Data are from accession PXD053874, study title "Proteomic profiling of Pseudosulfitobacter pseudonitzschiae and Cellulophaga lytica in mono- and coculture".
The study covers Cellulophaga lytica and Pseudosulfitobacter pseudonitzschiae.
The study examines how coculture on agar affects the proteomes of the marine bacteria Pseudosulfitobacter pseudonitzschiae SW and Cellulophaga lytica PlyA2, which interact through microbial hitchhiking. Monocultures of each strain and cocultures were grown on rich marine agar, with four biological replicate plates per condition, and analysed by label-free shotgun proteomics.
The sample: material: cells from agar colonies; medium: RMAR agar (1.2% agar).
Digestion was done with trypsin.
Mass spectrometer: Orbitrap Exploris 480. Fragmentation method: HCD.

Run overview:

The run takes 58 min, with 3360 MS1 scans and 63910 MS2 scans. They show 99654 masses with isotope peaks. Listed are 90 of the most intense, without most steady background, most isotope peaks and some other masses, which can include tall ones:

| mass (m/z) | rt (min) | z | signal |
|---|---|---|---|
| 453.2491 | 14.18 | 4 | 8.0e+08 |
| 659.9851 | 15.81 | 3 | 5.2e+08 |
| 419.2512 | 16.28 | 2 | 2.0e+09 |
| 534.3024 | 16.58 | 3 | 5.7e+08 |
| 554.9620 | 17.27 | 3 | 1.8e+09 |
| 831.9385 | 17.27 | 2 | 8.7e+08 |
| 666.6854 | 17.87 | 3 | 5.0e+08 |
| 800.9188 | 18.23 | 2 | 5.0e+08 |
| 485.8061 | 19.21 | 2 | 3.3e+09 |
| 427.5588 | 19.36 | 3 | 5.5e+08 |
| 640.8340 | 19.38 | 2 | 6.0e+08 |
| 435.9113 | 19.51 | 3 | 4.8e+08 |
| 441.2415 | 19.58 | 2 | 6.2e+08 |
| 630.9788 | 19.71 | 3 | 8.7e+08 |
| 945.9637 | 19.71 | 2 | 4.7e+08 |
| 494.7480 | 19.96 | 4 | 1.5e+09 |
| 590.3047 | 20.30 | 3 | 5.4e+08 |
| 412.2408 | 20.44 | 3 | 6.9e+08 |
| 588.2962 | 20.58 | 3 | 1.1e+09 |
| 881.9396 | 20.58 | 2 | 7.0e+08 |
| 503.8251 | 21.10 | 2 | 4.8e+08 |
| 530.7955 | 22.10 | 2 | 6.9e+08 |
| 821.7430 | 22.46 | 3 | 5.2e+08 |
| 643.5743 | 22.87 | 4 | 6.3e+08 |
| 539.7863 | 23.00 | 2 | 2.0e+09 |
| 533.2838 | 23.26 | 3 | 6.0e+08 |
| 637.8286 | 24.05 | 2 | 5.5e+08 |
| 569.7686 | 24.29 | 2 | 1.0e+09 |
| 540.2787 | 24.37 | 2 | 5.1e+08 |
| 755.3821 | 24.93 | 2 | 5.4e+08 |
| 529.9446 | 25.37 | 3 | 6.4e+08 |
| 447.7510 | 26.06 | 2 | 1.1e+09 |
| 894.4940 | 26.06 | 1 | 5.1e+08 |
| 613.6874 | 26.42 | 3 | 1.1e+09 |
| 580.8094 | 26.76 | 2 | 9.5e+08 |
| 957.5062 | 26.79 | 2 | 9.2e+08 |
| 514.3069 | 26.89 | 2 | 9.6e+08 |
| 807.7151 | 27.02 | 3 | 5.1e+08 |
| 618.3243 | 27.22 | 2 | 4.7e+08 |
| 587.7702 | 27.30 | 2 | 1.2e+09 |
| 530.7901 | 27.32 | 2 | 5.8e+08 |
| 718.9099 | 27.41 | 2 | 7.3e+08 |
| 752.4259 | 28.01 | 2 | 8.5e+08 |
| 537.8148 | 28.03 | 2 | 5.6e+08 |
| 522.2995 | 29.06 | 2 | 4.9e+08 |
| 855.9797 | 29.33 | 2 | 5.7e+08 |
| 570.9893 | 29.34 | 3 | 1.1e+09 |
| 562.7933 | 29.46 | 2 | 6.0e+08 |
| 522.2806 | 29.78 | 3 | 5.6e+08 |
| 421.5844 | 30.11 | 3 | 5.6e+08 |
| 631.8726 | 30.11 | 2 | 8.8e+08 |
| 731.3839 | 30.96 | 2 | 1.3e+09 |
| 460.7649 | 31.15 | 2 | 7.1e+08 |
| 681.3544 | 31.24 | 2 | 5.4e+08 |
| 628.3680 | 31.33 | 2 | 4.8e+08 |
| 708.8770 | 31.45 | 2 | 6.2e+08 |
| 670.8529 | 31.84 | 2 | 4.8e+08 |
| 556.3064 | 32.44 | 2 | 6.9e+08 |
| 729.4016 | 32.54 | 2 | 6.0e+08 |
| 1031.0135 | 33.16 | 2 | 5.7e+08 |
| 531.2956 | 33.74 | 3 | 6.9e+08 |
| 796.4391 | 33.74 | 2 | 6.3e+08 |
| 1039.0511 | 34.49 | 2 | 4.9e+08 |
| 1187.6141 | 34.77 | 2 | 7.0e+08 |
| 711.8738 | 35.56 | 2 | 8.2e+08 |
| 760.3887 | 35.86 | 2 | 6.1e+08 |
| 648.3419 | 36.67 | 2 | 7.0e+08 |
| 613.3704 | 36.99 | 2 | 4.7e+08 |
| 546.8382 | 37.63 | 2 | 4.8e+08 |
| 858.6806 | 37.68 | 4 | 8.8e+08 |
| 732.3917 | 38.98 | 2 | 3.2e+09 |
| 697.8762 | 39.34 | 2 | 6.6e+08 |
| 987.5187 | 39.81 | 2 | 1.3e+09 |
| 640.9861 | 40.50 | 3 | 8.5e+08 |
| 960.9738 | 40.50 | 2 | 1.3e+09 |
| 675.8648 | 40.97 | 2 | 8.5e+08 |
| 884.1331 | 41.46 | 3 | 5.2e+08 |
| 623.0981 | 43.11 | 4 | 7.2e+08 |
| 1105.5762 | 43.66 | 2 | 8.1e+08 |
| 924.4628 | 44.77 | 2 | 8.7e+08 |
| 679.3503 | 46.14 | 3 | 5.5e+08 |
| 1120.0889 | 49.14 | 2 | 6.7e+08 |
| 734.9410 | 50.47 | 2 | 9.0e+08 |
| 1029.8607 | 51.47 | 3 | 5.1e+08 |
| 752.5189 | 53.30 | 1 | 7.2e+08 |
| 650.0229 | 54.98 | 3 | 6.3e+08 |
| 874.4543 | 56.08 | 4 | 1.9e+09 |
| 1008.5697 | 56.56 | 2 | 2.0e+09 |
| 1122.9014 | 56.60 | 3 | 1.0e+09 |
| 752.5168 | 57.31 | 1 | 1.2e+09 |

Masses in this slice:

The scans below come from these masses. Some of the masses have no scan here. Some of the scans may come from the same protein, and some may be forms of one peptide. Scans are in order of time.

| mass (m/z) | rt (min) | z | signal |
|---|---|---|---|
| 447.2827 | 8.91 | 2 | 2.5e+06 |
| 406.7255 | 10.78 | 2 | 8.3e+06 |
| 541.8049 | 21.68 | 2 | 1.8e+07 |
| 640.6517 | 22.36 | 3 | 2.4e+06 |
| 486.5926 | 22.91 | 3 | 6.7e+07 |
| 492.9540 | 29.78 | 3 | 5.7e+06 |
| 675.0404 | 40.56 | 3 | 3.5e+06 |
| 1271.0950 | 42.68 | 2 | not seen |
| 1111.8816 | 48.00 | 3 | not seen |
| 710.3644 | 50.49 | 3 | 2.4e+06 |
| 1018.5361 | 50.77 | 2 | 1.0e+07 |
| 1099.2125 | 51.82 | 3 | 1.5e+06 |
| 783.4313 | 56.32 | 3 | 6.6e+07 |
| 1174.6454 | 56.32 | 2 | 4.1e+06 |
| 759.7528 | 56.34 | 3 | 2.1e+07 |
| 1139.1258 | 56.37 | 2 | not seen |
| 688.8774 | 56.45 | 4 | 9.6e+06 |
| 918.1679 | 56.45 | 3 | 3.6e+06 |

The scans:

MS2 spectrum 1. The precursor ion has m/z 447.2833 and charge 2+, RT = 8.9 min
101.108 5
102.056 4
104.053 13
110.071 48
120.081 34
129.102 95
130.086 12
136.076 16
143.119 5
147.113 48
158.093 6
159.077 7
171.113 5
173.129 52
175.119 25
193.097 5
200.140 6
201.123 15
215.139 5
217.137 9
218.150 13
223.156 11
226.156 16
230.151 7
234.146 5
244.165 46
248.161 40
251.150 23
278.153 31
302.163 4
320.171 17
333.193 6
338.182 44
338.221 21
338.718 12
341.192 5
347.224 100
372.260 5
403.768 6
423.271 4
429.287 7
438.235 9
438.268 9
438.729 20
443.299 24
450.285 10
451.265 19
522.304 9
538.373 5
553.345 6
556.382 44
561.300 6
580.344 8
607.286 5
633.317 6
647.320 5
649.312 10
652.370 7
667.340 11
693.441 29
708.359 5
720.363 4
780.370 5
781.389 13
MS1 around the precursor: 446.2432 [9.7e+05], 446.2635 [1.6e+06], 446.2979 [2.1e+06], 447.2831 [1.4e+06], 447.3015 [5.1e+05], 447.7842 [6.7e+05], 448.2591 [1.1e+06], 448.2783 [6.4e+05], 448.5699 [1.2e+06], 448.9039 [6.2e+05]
Ion assignments: 347.224 -> y6 2+, 129.102 -> y1-H2O, 173.129 -> a2, 110.071 -> imm H, 147.113 -> y1, 244.165 -> y2, 338.182 -> b3, 556.382 -> y5, 693.441 -> y6, 443.299 -> y4, 251.150 -> internal-LH, 451.265 -> b4, 320.171 -> b3-H2O, 226.156 -> y2-H2O, 201.123 -> b2, 130.086 -> y1-NH3, 223.156 -> internal-LH-CO, 450.285 -> internal-HLAK, 522.304 -> b5, 200.140 -> internal-AK, 403.768 -> y7 2+, 372.260 -> y3, 101.108 -> imm K, 423.271 -> a4
Best candidate: SLHLAKPK
Match confidence: 0.99
Source protein: Metalloprotease (Celly_2780, F0RB20)

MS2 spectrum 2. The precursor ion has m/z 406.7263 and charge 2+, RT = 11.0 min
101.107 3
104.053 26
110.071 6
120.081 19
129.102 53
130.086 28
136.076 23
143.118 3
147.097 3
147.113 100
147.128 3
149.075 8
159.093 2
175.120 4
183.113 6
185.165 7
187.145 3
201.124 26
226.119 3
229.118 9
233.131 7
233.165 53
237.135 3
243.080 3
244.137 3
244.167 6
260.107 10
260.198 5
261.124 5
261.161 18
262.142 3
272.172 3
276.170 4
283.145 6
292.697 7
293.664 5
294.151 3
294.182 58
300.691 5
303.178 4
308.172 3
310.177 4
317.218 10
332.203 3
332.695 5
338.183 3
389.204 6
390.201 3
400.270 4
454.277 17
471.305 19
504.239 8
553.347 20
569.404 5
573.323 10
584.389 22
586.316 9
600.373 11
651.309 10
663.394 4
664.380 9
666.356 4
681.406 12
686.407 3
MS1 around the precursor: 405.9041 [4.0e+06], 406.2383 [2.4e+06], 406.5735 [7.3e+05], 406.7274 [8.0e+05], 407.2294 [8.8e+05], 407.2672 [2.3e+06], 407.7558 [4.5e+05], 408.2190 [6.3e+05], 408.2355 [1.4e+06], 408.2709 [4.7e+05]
Ion assignments: 147.113 -> y1, 129.102 -> y1-H2O, 130.086 -> y1-NH3, 104.053 -> imm M, 553.347 -> y5, 454.277 -> y4, 681.406 -> y6, 260.107 -> b2, 317.218 -> y3, 664.380 -> y6-NH3, 110.071 -> imm H, 332.695 -> y6-NH3 2+, 260.198 -> y2, 243.080 -> b2-NH3, 308.172 -> internal-HGL, 101.107 -> imm K
Best candidate: MQVHGLK
Match confidence: 0.99
Source protein: NAD-dependent epimerase/dehydratase (Celly_0993, F0RE60)

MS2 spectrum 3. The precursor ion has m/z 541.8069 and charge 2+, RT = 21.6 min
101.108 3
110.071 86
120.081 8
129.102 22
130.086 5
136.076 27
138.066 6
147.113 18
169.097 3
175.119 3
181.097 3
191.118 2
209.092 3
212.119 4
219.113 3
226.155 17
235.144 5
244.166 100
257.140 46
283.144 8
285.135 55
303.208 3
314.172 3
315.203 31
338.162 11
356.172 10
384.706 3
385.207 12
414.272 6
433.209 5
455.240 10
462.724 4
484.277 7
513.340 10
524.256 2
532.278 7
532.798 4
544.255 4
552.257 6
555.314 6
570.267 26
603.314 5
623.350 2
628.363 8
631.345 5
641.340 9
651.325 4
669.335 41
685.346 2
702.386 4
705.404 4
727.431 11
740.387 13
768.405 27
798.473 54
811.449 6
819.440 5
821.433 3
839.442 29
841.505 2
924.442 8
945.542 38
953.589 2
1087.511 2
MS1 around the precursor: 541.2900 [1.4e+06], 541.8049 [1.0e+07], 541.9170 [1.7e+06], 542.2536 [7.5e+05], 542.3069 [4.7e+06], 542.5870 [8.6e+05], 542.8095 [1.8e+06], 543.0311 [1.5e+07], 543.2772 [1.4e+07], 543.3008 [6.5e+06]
Ion assignments: 244.166 -> y2, 110.071 -> imm H, 285.135 -> b2, 798.473 -> y8, 257.140 -> a2, 669.335 -> b6, 945.542 -> y9, 315.203 -> y3, 839.442 -> b8, 768.405 -> b7, 570.267 -> b5, 129.102 -> y1-H2O, 147.113 -> y1, 226.155 -> y2-H2O, 385.207 -> internal-AVDV, 727.431 -> y7, 338.162 -> b3-H2O, 455.240 -> b4, 356.172 -> b3, 513.340 -> y5, 641.340 -> a6, 120.081 -> imm F, 628.363 -> y6, 414.272 -> y4, 552.257 -> b5-H2O, 811.449 -> a8, 433.209 -> internal-FAVD, 130.086 -> y1-NH3, 651.325 -> b6-H2O, 532.798 -> precursor-H2O 2+, 821.433 -> b8-H2O, 384.706 -> b7 2+, 169.097 -> internal-AP, 101.108 -> imm K, 219.113 -> internal-FA, 314.172 -> internal-VDV, 191.118 -> internal-FA-CO
Best candidate: HFAVDVVAPK
Match confidence: 0.99
Source protein: Peptidase M23 (Celly_1346, F0RHD2)

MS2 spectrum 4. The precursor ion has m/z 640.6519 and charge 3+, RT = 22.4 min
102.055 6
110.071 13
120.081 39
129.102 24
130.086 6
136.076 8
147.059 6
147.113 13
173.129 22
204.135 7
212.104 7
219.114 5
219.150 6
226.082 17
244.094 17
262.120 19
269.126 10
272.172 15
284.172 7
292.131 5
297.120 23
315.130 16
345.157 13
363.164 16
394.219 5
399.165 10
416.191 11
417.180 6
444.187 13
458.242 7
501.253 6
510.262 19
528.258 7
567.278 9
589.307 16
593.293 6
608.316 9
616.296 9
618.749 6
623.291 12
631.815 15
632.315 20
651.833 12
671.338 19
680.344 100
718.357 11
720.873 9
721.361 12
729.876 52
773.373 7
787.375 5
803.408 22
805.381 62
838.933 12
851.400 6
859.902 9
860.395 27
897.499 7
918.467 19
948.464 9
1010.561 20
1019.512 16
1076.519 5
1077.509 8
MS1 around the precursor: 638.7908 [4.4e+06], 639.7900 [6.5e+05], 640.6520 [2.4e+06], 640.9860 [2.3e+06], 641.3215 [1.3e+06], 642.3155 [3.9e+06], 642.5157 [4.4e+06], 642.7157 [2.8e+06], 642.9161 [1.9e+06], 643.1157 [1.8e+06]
Ion assignments: 680.344 -> y12 2+, 729.876 -> y13 2+, 120.081 -> imm F, 129.102 -> y1-H2O, 297.120 -> b3-H2O, 803.408 -> y14 2+, 671.338 -> y12-H2O 2+, 262.120 -> internal-NF, 244.094 -> b2, 226.082 -> b2-H2O, 315.130 -> b3, 363.164 -> internal-NFT, 147.113 -> y1, 110.071 -> imm H, 345.157 -> internal-NFT-H2O, 444.187 -> b4-H2O, 721.361 -> y13-NH3 2+, 838.933 -> y15 2+, 651.833 -> y11 2+, 608.316 -> y10 2+, 720.873 -> y13-H2O 2+, 284.172 -> y2, 897.499 -> y7, 102.055 -> a1, 130.086 -> y1-NH3, 219.114 -> internal-AF, 394.219 -> y3-H2O
Best candidate: ENAFVGSGNFTIRDQHK
Match confidence: 0.99
Source protein: Metalloprotease (Celly_2780, F0RB20)

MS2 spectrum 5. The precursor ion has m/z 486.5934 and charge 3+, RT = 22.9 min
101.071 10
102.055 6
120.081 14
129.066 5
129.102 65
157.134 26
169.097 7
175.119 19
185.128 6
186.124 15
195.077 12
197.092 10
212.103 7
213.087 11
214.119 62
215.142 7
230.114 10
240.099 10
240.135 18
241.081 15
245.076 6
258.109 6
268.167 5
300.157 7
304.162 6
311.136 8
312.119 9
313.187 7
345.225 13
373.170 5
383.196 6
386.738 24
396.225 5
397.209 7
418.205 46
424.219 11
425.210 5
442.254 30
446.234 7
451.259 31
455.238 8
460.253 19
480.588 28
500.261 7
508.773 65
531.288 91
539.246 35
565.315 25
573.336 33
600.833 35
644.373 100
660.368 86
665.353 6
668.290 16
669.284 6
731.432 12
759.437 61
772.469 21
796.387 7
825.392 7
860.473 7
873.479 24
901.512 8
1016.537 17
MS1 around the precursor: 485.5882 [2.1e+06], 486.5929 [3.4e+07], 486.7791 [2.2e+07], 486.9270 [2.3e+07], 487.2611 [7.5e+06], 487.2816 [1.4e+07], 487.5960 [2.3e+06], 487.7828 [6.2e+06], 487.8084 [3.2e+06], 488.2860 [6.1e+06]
Ion assignments: nothing assigned
Best candidate: unidentified
Some peaks fit a peptide that may have been co-isolated: VNVSLDVAR (2+), giving 175.119 -> y1, 214.119 -> b2, 313.187 -> b3, 345.225 -> y3, 460.253 -> y4, 573.336 -> y5, 660.368 -> y6, 759.437 -> y7, 873.479 -> y8

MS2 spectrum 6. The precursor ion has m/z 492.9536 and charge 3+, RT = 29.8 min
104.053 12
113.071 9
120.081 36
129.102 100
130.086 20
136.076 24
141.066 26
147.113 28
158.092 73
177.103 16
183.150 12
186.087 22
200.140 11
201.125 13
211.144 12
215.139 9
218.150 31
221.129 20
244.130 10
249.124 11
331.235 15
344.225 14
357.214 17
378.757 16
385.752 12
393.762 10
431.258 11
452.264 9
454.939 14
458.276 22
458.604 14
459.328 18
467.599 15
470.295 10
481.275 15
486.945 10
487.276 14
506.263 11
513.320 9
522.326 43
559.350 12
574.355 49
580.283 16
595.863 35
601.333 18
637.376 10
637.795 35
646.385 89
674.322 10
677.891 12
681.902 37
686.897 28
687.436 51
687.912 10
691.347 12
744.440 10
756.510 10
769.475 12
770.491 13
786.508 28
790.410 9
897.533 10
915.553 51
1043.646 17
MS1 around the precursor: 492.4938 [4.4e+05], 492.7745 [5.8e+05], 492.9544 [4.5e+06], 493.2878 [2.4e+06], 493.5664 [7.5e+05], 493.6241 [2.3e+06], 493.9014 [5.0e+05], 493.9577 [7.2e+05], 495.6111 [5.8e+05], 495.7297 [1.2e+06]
Ion assignments: 129.102 -> y1-H2O, 646.385 -> y11 2+, 158.092 -> a2, 687.436 -> y6, 915.553 -> y8, 574.355 -> y5, 522.326 -> y9 2+, 681.902 -> y12 2+, 120.081 -> imm F, 595.863 -> y10 2+, 218.150 -> y2, 786.508 -> y7, 147.113 -> y1, 458.276 -> y8 2+, 186.087 -> b2, 130.086 -> y1-NH3, 221.129 -> internal-TF-CO, 459.328 -> y4, 1043.646 -> y9, 357.214 -> internal-KEV, 331.235 -> y3, 454.939 -> y12 3+, 487.276 -> precursor-NH3 3+, 344.225 -> y6 2+, 201.125 -> y2-NH3, 691.347 -> b6, 769.475 -> y7-NH3, 506.263 -> internal-TFKE, 431.258 -> y11 3+, 249.124 -> internal-TF, 200.140 -> y2-H2O, 897.533 -> y8-H2O, 637.376 -> y11-H2O 2+, 244.130 -> internal-DK, 470.295 -> internal-KEVL, 393.762 -> y7 2+, 674.322 -> b6-NH3, 486.945 -> precursor-H2O 3+, 790.410 -> b7, 513.320 -> y9-H2O 2+
Best candidate: NATFKEVLDKIAK
Match confidence: 0.99
Source protein: NAD-dependent epimerase/dehydratase (Celly_0993, F0RE60)

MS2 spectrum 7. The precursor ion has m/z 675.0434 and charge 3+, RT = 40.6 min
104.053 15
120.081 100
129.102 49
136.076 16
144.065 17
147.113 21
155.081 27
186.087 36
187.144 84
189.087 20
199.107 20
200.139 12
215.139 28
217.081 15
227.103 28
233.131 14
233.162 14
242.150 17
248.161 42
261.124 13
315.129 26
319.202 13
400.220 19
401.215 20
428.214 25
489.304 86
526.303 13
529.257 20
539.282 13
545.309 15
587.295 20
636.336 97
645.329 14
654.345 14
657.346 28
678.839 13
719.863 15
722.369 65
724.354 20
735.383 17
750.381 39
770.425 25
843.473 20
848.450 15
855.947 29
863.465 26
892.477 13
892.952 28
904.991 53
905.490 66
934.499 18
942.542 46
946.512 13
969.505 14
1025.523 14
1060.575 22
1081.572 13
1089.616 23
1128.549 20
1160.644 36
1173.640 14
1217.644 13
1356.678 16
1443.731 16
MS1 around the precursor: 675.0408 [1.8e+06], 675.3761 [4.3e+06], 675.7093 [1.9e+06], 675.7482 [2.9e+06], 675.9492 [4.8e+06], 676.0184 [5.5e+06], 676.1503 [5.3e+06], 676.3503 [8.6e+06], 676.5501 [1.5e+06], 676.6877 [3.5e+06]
Ion assignments: 120.081 -> imm F, 636.336 -> y6, 187.144 -> a2, 905.490 -> y16 2+ isotope, 904.991 -> y16 2+, 129.102 -> y1-H2O, 942.542 -> b8, 248.161 -> y2, 750.381 -> y7, 1160.644 -> b10, 215.139 -> b2, 155.081 -> internal-PG, 863.465 -> y8, 1089.616 -> b9, 147.113 -> y1, 843.473 -> b7, 934.499 -> y9, 136.076 -> imm Y, 545.309 -> b9 2+, 848.450 -> y15 2+, 1081.572 -> y10, 319.202 -> y3, 539.282 -> y5
Best candidate: TLLDRPFVFALNPGYATK
Match confidence: 0.99
Source protein: Metalloprotease (Celly_2780, F0RB20)
Likely also present: AKTYESIVKGETMPEPGLPESFNVLMHELK (5+), giving 200.139 -> b2, 526.303 -> y4, 770.425 -> y6, 892.477 -> b8, 1217.644 -> y10, 1443.731 -> y12

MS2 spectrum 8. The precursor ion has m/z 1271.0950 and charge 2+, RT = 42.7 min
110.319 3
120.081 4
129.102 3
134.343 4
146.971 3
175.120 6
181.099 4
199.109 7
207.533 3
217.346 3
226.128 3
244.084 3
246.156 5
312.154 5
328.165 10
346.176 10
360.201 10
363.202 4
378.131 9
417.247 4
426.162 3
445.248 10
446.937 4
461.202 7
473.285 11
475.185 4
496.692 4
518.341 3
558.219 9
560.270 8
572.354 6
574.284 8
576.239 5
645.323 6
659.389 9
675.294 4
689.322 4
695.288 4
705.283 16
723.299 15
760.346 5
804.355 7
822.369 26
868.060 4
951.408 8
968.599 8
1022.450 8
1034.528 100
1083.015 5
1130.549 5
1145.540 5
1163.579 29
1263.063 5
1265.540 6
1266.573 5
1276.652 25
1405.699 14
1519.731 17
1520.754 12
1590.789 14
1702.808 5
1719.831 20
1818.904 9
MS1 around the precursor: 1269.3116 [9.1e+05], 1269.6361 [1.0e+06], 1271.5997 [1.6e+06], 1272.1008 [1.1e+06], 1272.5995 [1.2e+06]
Ion assignments: 1034.528 -> y9, 1163.579 -> y10, 822.369 -> b7, 1276.652 -> y11, 1719.831 -> y15, 1519.731 -> y13, 705.283 -> b6-H2O, 723.299 -> b6, 1405.699 -> y12, 1590.789 -> y14, 473.285 -> y4, 360.201 -> y3, 445.248 -> internal-PTFV, 346.176 -> internal-PTF, 328.165 -> internal-PTF-H2O, 558.219 -> b5-H2O, 1818.904 -> y16, 659.389 -> y6, 378.131 -> b3, 951.408 -> b8, 1022.450 -> b9, 199.109 -> internal-PT, 461.202 -> internal-FDPT, 804.355 -> b7-H2O, 175.120 -> y1, 572.354 -> y5, 645.323 -> internal-PTFVEA, 1265.540 -> b11, 1702.808 -> y15-NH3, 576.239 -> b5, 246.156 -> y2, 120.081 -> imm F, 475.185 -> b4, 181.099 -> internal-PT-H2O
Best candidate: DFDPTFVEANELEPDYSVLNAR
Match confidence: 0.99
Source protein: Metalloprotease (Celly_2780, F0RB20)

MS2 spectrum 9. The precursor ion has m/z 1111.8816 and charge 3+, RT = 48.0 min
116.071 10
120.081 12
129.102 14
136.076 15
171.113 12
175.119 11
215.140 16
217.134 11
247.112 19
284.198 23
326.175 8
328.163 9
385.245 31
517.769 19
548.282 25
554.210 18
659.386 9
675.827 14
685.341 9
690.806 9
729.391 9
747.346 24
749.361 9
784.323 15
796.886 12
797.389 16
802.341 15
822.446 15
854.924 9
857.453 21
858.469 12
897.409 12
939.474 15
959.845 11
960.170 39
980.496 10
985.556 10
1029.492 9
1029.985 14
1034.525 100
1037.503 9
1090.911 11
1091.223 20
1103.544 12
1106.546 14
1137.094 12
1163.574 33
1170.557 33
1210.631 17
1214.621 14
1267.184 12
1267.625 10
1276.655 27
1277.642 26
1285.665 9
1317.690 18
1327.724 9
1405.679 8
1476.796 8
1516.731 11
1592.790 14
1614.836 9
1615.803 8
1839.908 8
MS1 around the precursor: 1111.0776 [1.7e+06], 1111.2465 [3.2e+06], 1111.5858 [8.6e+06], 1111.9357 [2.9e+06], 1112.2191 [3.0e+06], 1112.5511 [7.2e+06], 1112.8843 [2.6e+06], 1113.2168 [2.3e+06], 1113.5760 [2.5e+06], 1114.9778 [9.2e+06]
Relative to scan 8, the neutral mass is about 792.45 Da heavier. Shared peaks include that scan's y1, y6, y9, y10, y11 and y12. Moved by the same mass: that scan's b3 to 1170.557 (b9 here), b4 to 1267.625 (b10 here).
Ion assignments: 1034.525 -> y9, 1163.574 -> y10, 1170.557 -> b9, 1276.655 -> y11, 517.769 -> y9 2+, 822.446 -> y7, 136.076 -> imm Y, 675.827 -> b11-H2O 2+, 1029.985 -> b17 2+ isotope, 120.081 -> imm F, 175.119 -> y1, 1267.625 -> b10, 1029.492 -> b17 2+, 659.386 -> y6, 749.361 -> b12-H2O 2+, 1405.679 -> y12
Best candidate: YINVFRDFDPTFVEANELEPDYSVLNAR
Match confidence: 0.90
Source protein: Metalloprotease (Celly_2780, F0RB20)

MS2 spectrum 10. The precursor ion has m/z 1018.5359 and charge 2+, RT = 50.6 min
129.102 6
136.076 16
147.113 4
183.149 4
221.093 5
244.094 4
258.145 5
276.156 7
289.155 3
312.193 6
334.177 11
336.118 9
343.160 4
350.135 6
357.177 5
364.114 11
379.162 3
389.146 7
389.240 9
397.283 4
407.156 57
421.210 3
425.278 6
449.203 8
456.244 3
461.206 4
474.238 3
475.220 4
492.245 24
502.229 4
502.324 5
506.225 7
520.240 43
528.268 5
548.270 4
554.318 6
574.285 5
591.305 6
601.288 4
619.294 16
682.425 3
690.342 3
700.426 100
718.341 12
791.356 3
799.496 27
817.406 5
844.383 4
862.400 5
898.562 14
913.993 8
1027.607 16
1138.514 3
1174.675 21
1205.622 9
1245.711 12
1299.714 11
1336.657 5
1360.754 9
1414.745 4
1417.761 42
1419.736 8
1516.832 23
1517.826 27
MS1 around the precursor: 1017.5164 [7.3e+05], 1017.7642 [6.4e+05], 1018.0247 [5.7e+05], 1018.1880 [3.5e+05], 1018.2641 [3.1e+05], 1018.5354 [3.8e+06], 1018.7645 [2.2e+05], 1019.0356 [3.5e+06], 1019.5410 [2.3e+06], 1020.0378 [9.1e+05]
Ion assignments: 700.426 -> y6, 407.156 -> b4, 520.240 -> b5, 1417.761 -> y13, 799.496 -> y7, 1517.826 -> y14 isotope, 492.245 -> a5, 1516.832 -> y14, 1174.675 -> y10, 1027.607 -> y9, 136.076 -> imm Y, 898.562 -> y8, 1245.711 -> y11, 334.177 -> internal-YGI, 336.118 -> internal-DYG, 389.240 -> y3, 449.203 -> internal-DYGI, 389.146 -> b4-H2O, 276.156 -> y2, 350.135 -> b3, 129.102 -> y1-H2O, 554.318 -> internal-PTLIE, 425.278 -> internal-PTLI, 312.193 -> internal-PTL, 502.324 -> y4, 862.400 -> b9, 1336.657 -> b13, 258.145 -> y2-H2O, 221.093 -> internal-YG, 844.383 -> b9-H2O, 343.160 -> internal-VGDA, 244.094 -> internal-GDA, 147.113 -> y1, 502.229 -> b5-H2O, 379.162 -> a4, 791.356 -> b8, 1138.514 -> b11
Best candidate: ADYGIVGDAFEVVPTLIEK
Match confidence: 0.99
Source protein: Electron transfer flavoprotein alpha subunit (Celly_1954, F0RD75)

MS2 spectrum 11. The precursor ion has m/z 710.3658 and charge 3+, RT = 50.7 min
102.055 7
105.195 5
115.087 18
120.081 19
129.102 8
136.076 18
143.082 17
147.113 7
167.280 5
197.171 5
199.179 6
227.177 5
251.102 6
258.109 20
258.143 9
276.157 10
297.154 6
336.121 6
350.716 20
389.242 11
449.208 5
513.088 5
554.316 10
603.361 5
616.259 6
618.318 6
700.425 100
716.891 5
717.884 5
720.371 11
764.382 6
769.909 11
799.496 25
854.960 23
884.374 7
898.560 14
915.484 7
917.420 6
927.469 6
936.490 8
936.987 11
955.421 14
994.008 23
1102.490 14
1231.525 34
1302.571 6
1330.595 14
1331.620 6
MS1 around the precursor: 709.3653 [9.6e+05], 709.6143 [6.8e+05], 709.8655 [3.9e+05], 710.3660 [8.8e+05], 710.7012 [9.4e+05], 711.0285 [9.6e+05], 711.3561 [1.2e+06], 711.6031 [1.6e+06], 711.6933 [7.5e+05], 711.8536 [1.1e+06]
Relative to scan 10, this peptide measures about 93.02 Da heavier. Recurring here: scan 10's y1, y2, y3, y6, y7 and y8. Shifted by that mass: that scan's b8 to 884.374 (b9 here), b9 to 955.421 (b10 here), b11 to 1231.525 (b12 here).
Ion assignments: 700.425 -> y6, 1231.525 -> b12, 799.496 -> y7, 854.960 -> y16 2+, 994.008 -> y18 2+, 350.716 -> y6 2+, 258.109 -> b3, 120.081 -> imm F, 136.076 -> imm Y, 115.087 -> a2, 143.082 -> b2, 1330.595 -> b13, 898.560 -> y8, 955.421 -> b10, 1102.490 -> b11, 769.909 -> y14 2+, 389.242 -> y3, 720.371 -> y13 2+, 936.987 -> y17 2+ isotope, 554.316 -> internal-PTLIE, 276.157 -> y2, 258.143 -> y2-H2O, 129.102 -> y1-H2O, 936.490 -> y17 2+, 147.113 -> y1, 102.055 -> imm E, 884.374 -> b9, 199.179 -> internal-LI-CO, 336.121 -> internal-DYG, 227.177 -> internal-LI
Best candidate: AADYGIVGDAFEVVPTLIEK with a sodium ion in place of a proton (+21.982 Da); the site is not settled
Match confidence: 0.90
Source protein: Electron transfer flavoprotein alpha subunit (Celly_1954, F0RD75)

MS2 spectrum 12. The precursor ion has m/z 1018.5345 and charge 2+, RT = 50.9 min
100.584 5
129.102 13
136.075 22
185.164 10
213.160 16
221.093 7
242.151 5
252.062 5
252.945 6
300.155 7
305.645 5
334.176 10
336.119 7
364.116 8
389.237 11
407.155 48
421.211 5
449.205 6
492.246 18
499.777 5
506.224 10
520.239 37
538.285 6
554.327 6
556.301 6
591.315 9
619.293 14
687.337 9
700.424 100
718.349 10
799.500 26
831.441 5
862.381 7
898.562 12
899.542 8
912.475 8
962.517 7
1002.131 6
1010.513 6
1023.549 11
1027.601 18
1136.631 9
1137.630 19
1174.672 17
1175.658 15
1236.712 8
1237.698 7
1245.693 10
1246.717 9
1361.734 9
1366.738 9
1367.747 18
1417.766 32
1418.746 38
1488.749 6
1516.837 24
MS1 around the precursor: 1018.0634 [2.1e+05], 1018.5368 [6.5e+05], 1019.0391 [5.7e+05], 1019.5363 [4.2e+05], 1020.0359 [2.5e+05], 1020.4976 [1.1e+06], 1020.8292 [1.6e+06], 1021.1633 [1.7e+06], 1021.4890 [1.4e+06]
The same precursor as scan 10 and at about the same time. Recurring here: that scan's y6, y7, y8, y9, y10, y11, y13 and y14.
Ion assignments: 700.424 -> y6, 407.155 -> b4, 520.239 -> b5, 1417.766 -> y13, 799.500 -> y7, 1516.837 -> y14, 136.075 -> imm Y, 492.246 -> a5, 1027.601 -> y9, 1174.672 -> y10, 213.160 -> internal-IV, 129.102 -> y1-H2O, 898.562 -> y8, 389.237 -> y3, 1245.693 -> y11, 334.176 -> internal-YGI, 185.164 -> internal-IV-CO, 221.093 -> internal-YG, 862.381 -> b9, 336.119 -> internal-DYG, 449.205 -> internal-DYGI
Best candidate: ADYGIVGDAFEVVPTLIEK
Match confidence: 0.99
Source protein: Electron transfer flavoprotein alpha subunit (Celly_1954, F0RD75)

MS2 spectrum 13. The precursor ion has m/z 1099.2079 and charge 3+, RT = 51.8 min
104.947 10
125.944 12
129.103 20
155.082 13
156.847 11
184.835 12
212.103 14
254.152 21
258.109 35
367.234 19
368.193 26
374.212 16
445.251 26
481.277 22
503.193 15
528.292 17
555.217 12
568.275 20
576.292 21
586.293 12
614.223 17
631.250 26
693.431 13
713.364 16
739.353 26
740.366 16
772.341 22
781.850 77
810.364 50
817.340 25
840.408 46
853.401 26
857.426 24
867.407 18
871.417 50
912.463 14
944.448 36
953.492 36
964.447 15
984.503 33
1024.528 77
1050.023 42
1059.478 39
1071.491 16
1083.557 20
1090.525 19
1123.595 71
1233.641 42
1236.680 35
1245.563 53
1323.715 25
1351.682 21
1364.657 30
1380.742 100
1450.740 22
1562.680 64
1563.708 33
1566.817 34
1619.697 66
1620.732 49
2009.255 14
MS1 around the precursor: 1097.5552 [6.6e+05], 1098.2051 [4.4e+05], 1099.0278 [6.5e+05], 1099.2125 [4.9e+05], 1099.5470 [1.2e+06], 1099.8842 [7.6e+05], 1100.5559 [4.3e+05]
Ion assignments: 781.850 -> y14 2+, 1619.697 -> y15, 1562.680 -> y14, 1245.563 -> y11, 810.364 -> y15 2+, 871.417 -> b9, 1050.023 -> y20 2+, 1059.478 -> y10, 944.448 -> y9, 984.503 -> b10, 853.401 -> b9-H2O, 368.193 -> internal-VNPG, 857.426 -> y8, 772.341 -> b8, 1450.740 -> b15, 254.152 -> internal-PGV, 1351.682 -> b14, 1083.557 -> b11, 129.103 -> y1-H2O, 568.275 -> b6-H2O, 367.234 -> internal-PGVI, 528.292 -> y4, 713.364 -> y6, 964.447 -> y18-NH3 2+, 212.103 -> internal-GPG, 586.293 -> b6
Best candidate: GTQEGLDAVIVNPGVILGPGYWDSGSGQFFSK
Match confidence: 0.90
Source protein: NAD-dependent epimerase/dehydratase (Celly_0993, F0RE60)
Likely also present: ADAMNQWGSIVALTYMAAQR (2+), giving 258.109 -> b3, 445.251 -> y4, 503.193 -> b5, 576.292 -> y5, 631.250 -> b6, 739.353 -> y6, 840.408 -> y7, 953.492 -> y8, 1024.528 -> y9, 1123.595 -> y10, 1236.680 -> y11, 1323.715 -> y12, 1380.742 -> y13, 1566.817 -> y14

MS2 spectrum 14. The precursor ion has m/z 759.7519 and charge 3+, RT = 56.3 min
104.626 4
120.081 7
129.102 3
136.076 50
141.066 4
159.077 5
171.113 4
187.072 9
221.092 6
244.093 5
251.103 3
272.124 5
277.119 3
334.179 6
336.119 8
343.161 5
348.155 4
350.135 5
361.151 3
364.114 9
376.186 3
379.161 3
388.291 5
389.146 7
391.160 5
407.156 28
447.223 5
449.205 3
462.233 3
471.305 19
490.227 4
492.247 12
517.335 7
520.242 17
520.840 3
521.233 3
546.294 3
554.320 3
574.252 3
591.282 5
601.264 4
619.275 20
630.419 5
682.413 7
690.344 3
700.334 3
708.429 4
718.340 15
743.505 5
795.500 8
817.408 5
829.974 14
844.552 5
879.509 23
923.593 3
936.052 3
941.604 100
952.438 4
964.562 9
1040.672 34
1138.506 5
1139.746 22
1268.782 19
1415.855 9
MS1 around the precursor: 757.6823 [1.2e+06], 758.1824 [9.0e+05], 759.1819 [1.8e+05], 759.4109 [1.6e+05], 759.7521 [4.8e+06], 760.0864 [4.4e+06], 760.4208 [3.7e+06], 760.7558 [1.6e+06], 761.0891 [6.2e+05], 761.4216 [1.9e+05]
Relative to scan 10, the neutral mass is about 241.18 Da heavier. Shared peaks include scan 10's b3, b4, b5 and b11. Moved by the same mass: that scan's y1 to 388.291 (y3 here), y2 to 517.335 (y4 here), y3 to 630.419 (y5 here), y4 to 743.505 (y6 here), y6 to 941.604 (y8 here).
Ion assignments: 941.604 -> y8, 136.076 -> imm Y, 1040.672 -> y9, 407.156 -> b4, 879.509 -> y16 2+, 1139.746 -> y10, 1268.782 -> y11, 471.305 -> y8 2+, 520.242 -> b5, 829.974 -> y15 2+, 492.247 -> a5, 1415.855 -> y12, 187.072 -> b2, 964.562 -> y18 2+, 336.119 -> internal-DYG, 389.146 -> b4-H2O, 517.335 -> y4, 682.413 -> internal-PTLIEK, 120.081 -> imm F, 334.179 -> internal-YGI, 221.092 -> internal-YG, 272.124 -> internal-VGD, 1138.506 -> b11, 630.419 -> y5, 244.093 -> internal-GDA, 343.161 -> internal-VGDA, 159.077 -> a2, 844.552 -> y7, 391.160 -> internal-GDAF, 743.505 -> y6, 388.291 -> y3, 447.223 -> internal-AFEV, 350.135 -> b3, 348.155 -> internal-AFE, 171.113 -> internal-GI, 708.429 -> y12 2+, 923.593 -> y8-H2O, 277.119 -> internal-FE, 554.320 -> internal-PTLIE, 936.052 -> y17 2+, 376.186 -> internal-FEV, 520.840 -> y9 2+, 449.205 -> internal-DYGI, 379.161 -> a4, 129.102 -> y1-H2O
Best candidate: ADYGIVGDAFEVVPTLIEKLK
Match confidence: 0.99
Source protein: Electron transfer flavoprotein alpha subunit (Celly_1954, F0RD75)

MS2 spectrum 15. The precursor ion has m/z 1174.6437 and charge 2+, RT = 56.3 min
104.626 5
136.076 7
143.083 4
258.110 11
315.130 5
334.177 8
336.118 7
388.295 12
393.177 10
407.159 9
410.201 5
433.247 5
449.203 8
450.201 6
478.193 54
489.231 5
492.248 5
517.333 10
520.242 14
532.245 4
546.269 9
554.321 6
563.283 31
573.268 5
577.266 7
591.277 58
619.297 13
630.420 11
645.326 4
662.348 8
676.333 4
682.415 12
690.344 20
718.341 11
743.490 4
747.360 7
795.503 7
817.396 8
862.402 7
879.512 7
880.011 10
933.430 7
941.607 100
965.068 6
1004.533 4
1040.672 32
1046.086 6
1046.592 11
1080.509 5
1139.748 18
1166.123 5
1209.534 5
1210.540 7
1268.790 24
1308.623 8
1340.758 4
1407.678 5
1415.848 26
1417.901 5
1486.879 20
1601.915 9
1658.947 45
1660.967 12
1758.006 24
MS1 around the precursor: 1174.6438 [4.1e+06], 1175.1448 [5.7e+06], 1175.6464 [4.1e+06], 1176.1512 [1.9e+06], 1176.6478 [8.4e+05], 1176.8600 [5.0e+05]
Relative to scan 14, the neutral mass is about 71.04 Da heavier. The two peak together, so the shorter may have broken off the longer in the ion source. Shared peaks include that scan's y5, y6, y8, y9, y10, y11, y12 and y16 2+. Moved by the same mass: that scan's b2 to 258.110 (b3 here), b4 to 478.193 (b5 here), b5 to 591.277 (b6 here), b11 to 1209.534 (b12 here).
Ion assignments: 941.607 -> y8, 591.277 -> b6, 478.193 -> b5, 1658.947 -> y15, 1040.672 -> y9, 563.283 -> a6, 1415.848 -> y12, 1758.006 -> y16, 1268.790 -> y11, 690.344 -> b7, 1486.879 -> y13, 1139.748 -> y10, 388.295 -> y3, 682.415 -> internal-PTLIEK, 1046.592 -> y19 2+ isotope, 258.110 -> b3, 630.420 -> y5, 517.333 -> y4, 880.011 -> y16 2+ isotope, 1601.915 -> y14, 407.159 -> internal-ADYG, 449.203 -> internal-DYGI, 334.177 -> internal-YGI, 662.348 -> a7, 1308.623 -> b13, 879.512 -> y16 2+, 336.118 -> internal-DYG, 862.402 -> b9, 747.360 -> b8, 136.076 -> imm Y, 933.430 -> b10, 1210.540 -> b12 isotope, 450.201 -> a5, 554.321 -> internal-PTLIE, 1046.086 -> y19 2+, 1166.123 -> precursor-NH3 2+, 1209.534 -> b12, 1407.678 -> b14, 433.247 -> internal-YGIV, 573.268 -> b6-H2O, 1080.509 -> b11, 743.490 -> y6, 143.083 -> b2
Best candidate: AADYGIVGDAFEVVPTLIEKLK
Match confidence: 0.99
Source protein: Electron transfer flavoprotein alpha subunit (Celly_1954, F0RD75)

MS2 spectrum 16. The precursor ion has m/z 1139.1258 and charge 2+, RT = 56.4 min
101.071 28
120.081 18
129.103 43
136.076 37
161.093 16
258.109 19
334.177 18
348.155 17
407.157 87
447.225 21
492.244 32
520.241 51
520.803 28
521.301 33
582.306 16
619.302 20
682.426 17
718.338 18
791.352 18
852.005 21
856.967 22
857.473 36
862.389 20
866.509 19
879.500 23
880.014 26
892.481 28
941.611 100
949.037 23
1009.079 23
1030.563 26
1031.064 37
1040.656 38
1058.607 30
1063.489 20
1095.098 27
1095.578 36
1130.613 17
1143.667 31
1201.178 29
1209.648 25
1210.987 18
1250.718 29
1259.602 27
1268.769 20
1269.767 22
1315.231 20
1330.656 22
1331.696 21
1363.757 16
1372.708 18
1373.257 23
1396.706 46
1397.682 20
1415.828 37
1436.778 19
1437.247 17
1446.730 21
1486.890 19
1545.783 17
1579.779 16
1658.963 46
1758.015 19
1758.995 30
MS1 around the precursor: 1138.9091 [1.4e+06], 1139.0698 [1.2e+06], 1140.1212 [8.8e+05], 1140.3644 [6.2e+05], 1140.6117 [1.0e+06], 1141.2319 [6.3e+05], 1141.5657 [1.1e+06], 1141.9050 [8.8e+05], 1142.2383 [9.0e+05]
Same neutral mass as scan 14, at another charge and at about the same time. Shared peaks include that scan's b4, b5, y8, y9, y11, y12 and y16 2+.
Ion assignments: 941.611 -> y8, 407.157 -> b4, 520.241 -> b5, 1658.963 -> y15, 129.103 -> y1-H2O, 1040.656 -> y9, 136.076 -> imm Y, 1415.828 -> y12, 492.244 -> a5, 1095.098 -> y20-NH3 2+, 879.500 -> y16 2+, 1269.767 -> y11 isotope, 1268.769 -> y11, 619.302 -> b6, 862.389 -> b9, 1758.015 -> y16, 1486.890 -> y13, 791.352 -> b8, 120.081 -> imm F, 1130.613 -> precursor-NH3 2+, 348.155 -> internal-AFE
Best candidate: ADYGIVGDAFEVVPTLIEKLK
Match confidence: 0.90
Source protein: Electron transfer flavoprotein alpha subunit (Celly_1954, F0RD75)

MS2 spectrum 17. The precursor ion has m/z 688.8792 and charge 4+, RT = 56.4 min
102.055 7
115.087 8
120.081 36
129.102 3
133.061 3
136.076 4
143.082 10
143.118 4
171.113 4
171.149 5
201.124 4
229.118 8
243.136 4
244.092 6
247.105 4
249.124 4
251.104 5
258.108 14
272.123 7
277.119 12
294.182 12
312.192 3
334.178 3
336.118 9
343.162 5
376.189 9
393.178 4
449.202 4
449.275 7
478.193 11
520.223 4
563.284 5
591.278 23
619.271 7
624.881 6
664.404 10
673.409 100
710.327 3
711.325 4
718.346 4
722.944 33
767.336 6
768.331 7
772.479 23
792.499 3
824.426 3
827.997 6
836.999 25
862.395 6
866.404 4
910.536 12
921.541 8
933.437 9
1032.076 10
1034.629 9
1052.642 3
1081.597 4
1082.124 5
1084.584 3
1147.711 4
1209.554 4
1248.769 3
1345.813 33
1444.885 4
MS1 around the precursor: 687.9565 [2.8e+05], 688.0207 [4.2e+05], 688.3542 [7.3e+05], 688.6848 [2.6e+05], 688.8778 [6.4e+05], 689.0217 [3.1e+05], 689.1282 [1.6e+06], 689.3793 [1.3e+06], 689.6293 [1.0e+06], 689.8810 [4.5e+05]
Against scan 15, the neutral mass is about 404.21 Da heavier. The peaks in common include that scan's b2, b3, b5, b6, b9, b10 and b12. Shifted by that mass: scan 15's y3 to 792.499 (y6 here), y4 to 921.541 (y7 here), y5 to 1034.629 (y8 here), y6 to 1147.711 (y9 here), y8 to 1345.813 (y11 here).
Ion assignments: 673.409 -> y11 2+, 120.081 -> imm F, 1345.813 -> y11, 722.944 -> y12 2+, 836.999 -> y14 2+, 591.278 -> b6, 772.479 -> y13 2+, 258.108 -> b3, 910.536 -> y15 2+, 277.119 -> internal-FE, 294.182 -> y2, 478.193 -> b5, 1032.076 -> y18 2+, 143.082 -> b2, 664.404 -> y5, 933.437 -> b10, 336.118 -> internal-DYG, 376.189 -> internal-FEV, 1034.629 -> y8, 115.087 -> a2, 229.118 -> internal-EV, 921.541 -> y7, 272.123 -> internal-VGD, 449.275 -> y11 3+, 102.055 -> imm E, 862.395 -> b9, 244.092 -> internal-GDA, 827.997 -> y14-H2O 2+, 624.881 -> y10 2+, 343.162 -> internal-VGDA, 563.284 -> a6, 1209.554 -> b12, 201.124 -> internal-EV-CO, 136.076 -> imm Y, 171.113 -> internal-GI, 449.202 -> internal-DYGI, 1147.711 -> y9, 143.118 -> internal-GI-CO, 249.124 -> internal-FE-CO, 1444.885 -> y12, 243.136 -> internal-IE, 334.178 -> internal-YGI, 129.102 -> y1-H2O, 792.499 -> y6, 1248.769 -> y10, 312.192 -> internal-PTL
Best candidate: AADYGIVGDAFEVVPTLIEKLKEFK
Match confidence: 0.99
Source protein: Electron transfer flavoprotein alpha subunit (Celly_1954, F0RD75)

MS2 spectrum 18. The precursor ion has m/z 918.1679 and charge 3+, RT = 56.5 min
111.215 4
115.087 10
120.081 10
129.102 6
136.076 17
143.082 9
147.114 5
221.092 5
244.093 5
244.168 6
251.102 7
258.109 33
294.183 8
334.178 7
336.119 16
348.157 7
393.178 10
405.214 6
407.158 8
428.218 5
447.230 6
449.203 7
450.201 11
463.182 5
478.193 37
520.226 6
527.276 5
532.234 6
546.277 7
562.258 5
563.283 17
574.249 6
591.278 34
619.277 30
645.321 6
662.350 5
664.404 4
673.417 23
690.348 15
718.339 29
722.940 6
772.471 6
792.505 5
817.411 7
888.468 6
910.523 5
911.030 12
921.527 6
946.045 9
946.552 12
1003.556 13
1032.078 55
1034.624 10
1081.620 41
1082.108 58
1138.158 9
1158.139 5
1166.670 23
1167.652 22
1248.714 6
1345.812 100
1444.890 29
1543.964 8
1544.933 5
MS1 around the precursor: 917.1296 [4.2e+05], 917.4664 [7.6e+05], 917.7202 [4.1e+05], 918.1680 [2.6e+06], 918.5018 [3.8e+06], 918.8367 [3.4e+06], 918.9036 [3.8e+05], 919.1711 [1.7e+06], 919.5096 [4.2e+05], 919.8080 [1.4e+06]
Same neutral mass as scan 17, at another charge and at about the same time. The peaks in common include scan 17's y8, y11, y11 2+, y12, y12 2+, y13 2+, y15 2+ and y18 2+.
Ion assignments: 1345.812 -> y11, 1032.078 -> y18 2+, 1081.620 -> y19 2+, 478.193 -> b5, 591.278 -> b6, 258.109 -> b3, 1444.890 -> y12, 1166.670 -> y21 2+, 673.417 -> y11 2+, 136.076 -> imm Y, 563.283 -> a6, 336.119 -> internal-DYG, 690.348 -> b7, 1003.556 -> y17 2+, 946.552 -> y16 2+ isotope, 450.201 -> a5, 115.087 -> a2, 1034.624 -> y8, 120.081 -> imm F, 1138.158 -> y20 2+, 946.045 -> y16 2+, 143.082 -> b2, 1543.964 -> y13, 294.183 -> y2, 407.158 -> internal-ADYG, 334.178 -> internal-YGI, 449.203 -> internal-DYGI, 348.157 -> internal-AFE, 772.471 -> y13 2+, 129.102 -> y1-H2O, 722.940 -> y12 2+, 921.527 -> y7, 405.214 -> y3-H2O, 662.350 -> a7, 221.092 -> internal-YG, 792.505 -> y6, 910.523 -> y15 2+, 1158.139 -> y21-NH3 2+, 463.182 -> internal-DAFE, 147.114 -> y1, 244.093 -> internal-GDA, 664.404 -> y5
Best candidate: AADYGIVGDAFEVVPTLIEKLKEFK
Match confidence: 0.99
Source protein: Electron transfer flavoprotein alpha subunit (Celly_1954, F0RD75)

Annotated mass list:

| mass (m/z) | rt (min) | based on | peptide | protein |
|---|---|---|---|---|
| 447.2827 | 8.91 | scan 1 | SLHLAKPK | Metalloprotease (F0RB20) |
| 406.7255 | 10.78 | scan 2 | MQVHGLK | NAD-dependent epimerase/dehydratase (F0RE60) |
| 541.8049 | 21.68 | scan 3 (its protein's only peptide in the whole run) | HFAVDVVAPK | Peptidase M23 (F0RHD2) (rests on one peptide) |
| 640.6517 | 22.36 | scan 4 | ENAFVGSGNFTIRDQHK | Metalloprotease (F0RB20) |
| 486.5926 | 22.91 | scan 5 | unknown | - |
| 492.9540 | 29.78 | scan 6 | NATFKEVLDKIAK | NAD-dependent epimerase/dehydratase (F0RE60) |
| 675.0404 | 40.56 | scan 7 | TLLDRPFVFALNPGYATK | Metalloprotease (F0RB20) |
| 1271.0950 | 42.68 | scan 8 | DFDPTFVEANELEPDYSVLNAR | Metalloprotease (F0RB20) |
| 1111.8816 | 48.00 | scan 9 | YINVFRDFDPTFVEANELEPDYSVLNAR | Metalloprotease (F0RB20) |
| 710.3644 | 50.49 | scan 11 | AADYGIVGDAFEVVPTLIEK, carrying a sodium ion in place of a proton (+21.982 Da) at an undetermined site | Electron transfer flavoprotein alpha subunit (F0RD75) |
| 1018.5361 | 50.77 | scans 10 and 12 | ADYGIVGDAFEVVPTLIEK | Electron transfer flavoprotein alpha subunit (F0RD75) |
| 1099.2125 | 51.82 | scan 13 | GTQEGLDAVIVNPGVILGPGYWDSGSGQFFSK | NAD-dependent epimerase/dehydratase (F0RE60) |
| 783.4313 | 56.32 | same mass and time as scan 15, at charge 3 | AADYGIVGDAFEVVPTLIEKLK | Electron transfer flavoprotein alpha subunit (F0RD75) |
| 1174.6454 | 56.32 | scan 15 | AADYGIVGDAFEVVPTLIEKLK | Electron transfer flavoprotein alpha subunit (F0RD75) |
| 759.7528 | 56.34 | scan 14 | ADYGIVGDAFEVVPTLIEKLK | Electron transfer flavoprotein alpha subunit (F0RD75) |
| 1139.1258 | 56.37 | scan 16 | ADYGIVGDAFEVVPTLIEKLK | Electron transfer flavoprotein alpha subunit (F0RD75) |
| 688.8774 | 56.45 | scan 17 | AADYGIVGDAFEVVPTLIEKLKEFK | Electron transfer flavoprotein alpha subunit (F0RD75) |
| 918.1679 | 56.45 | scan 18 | AADYGIVGDAFEVVPTLIEKLKEFK | Electron transfer flavoprotein alpha subunit (F0RD75) |

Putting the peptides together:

- Scans 1, 4, 7, 8 and 9: 5 peptides of Metalloprotease (Celly_2780, F0RB20). These scans cover residues 90-97, 633-667 and 719-746 of its 947 residues.
- Scans 2, 6 and 13: 3 peptides of NAD-dependent epimerase/dehydratase (Celly_0993, F0RE60). These scans cover residues 166-197, 241-253 and 292-298 of its 335 residues.
- Scans 10, 11, 12, 14, 15, 16, 17 and 18: 5 peptides of Electron transfer flavoprotein alpha subunit (Celly_1954, F0RD75). These scans cover residues 294-318 of its 322 residues.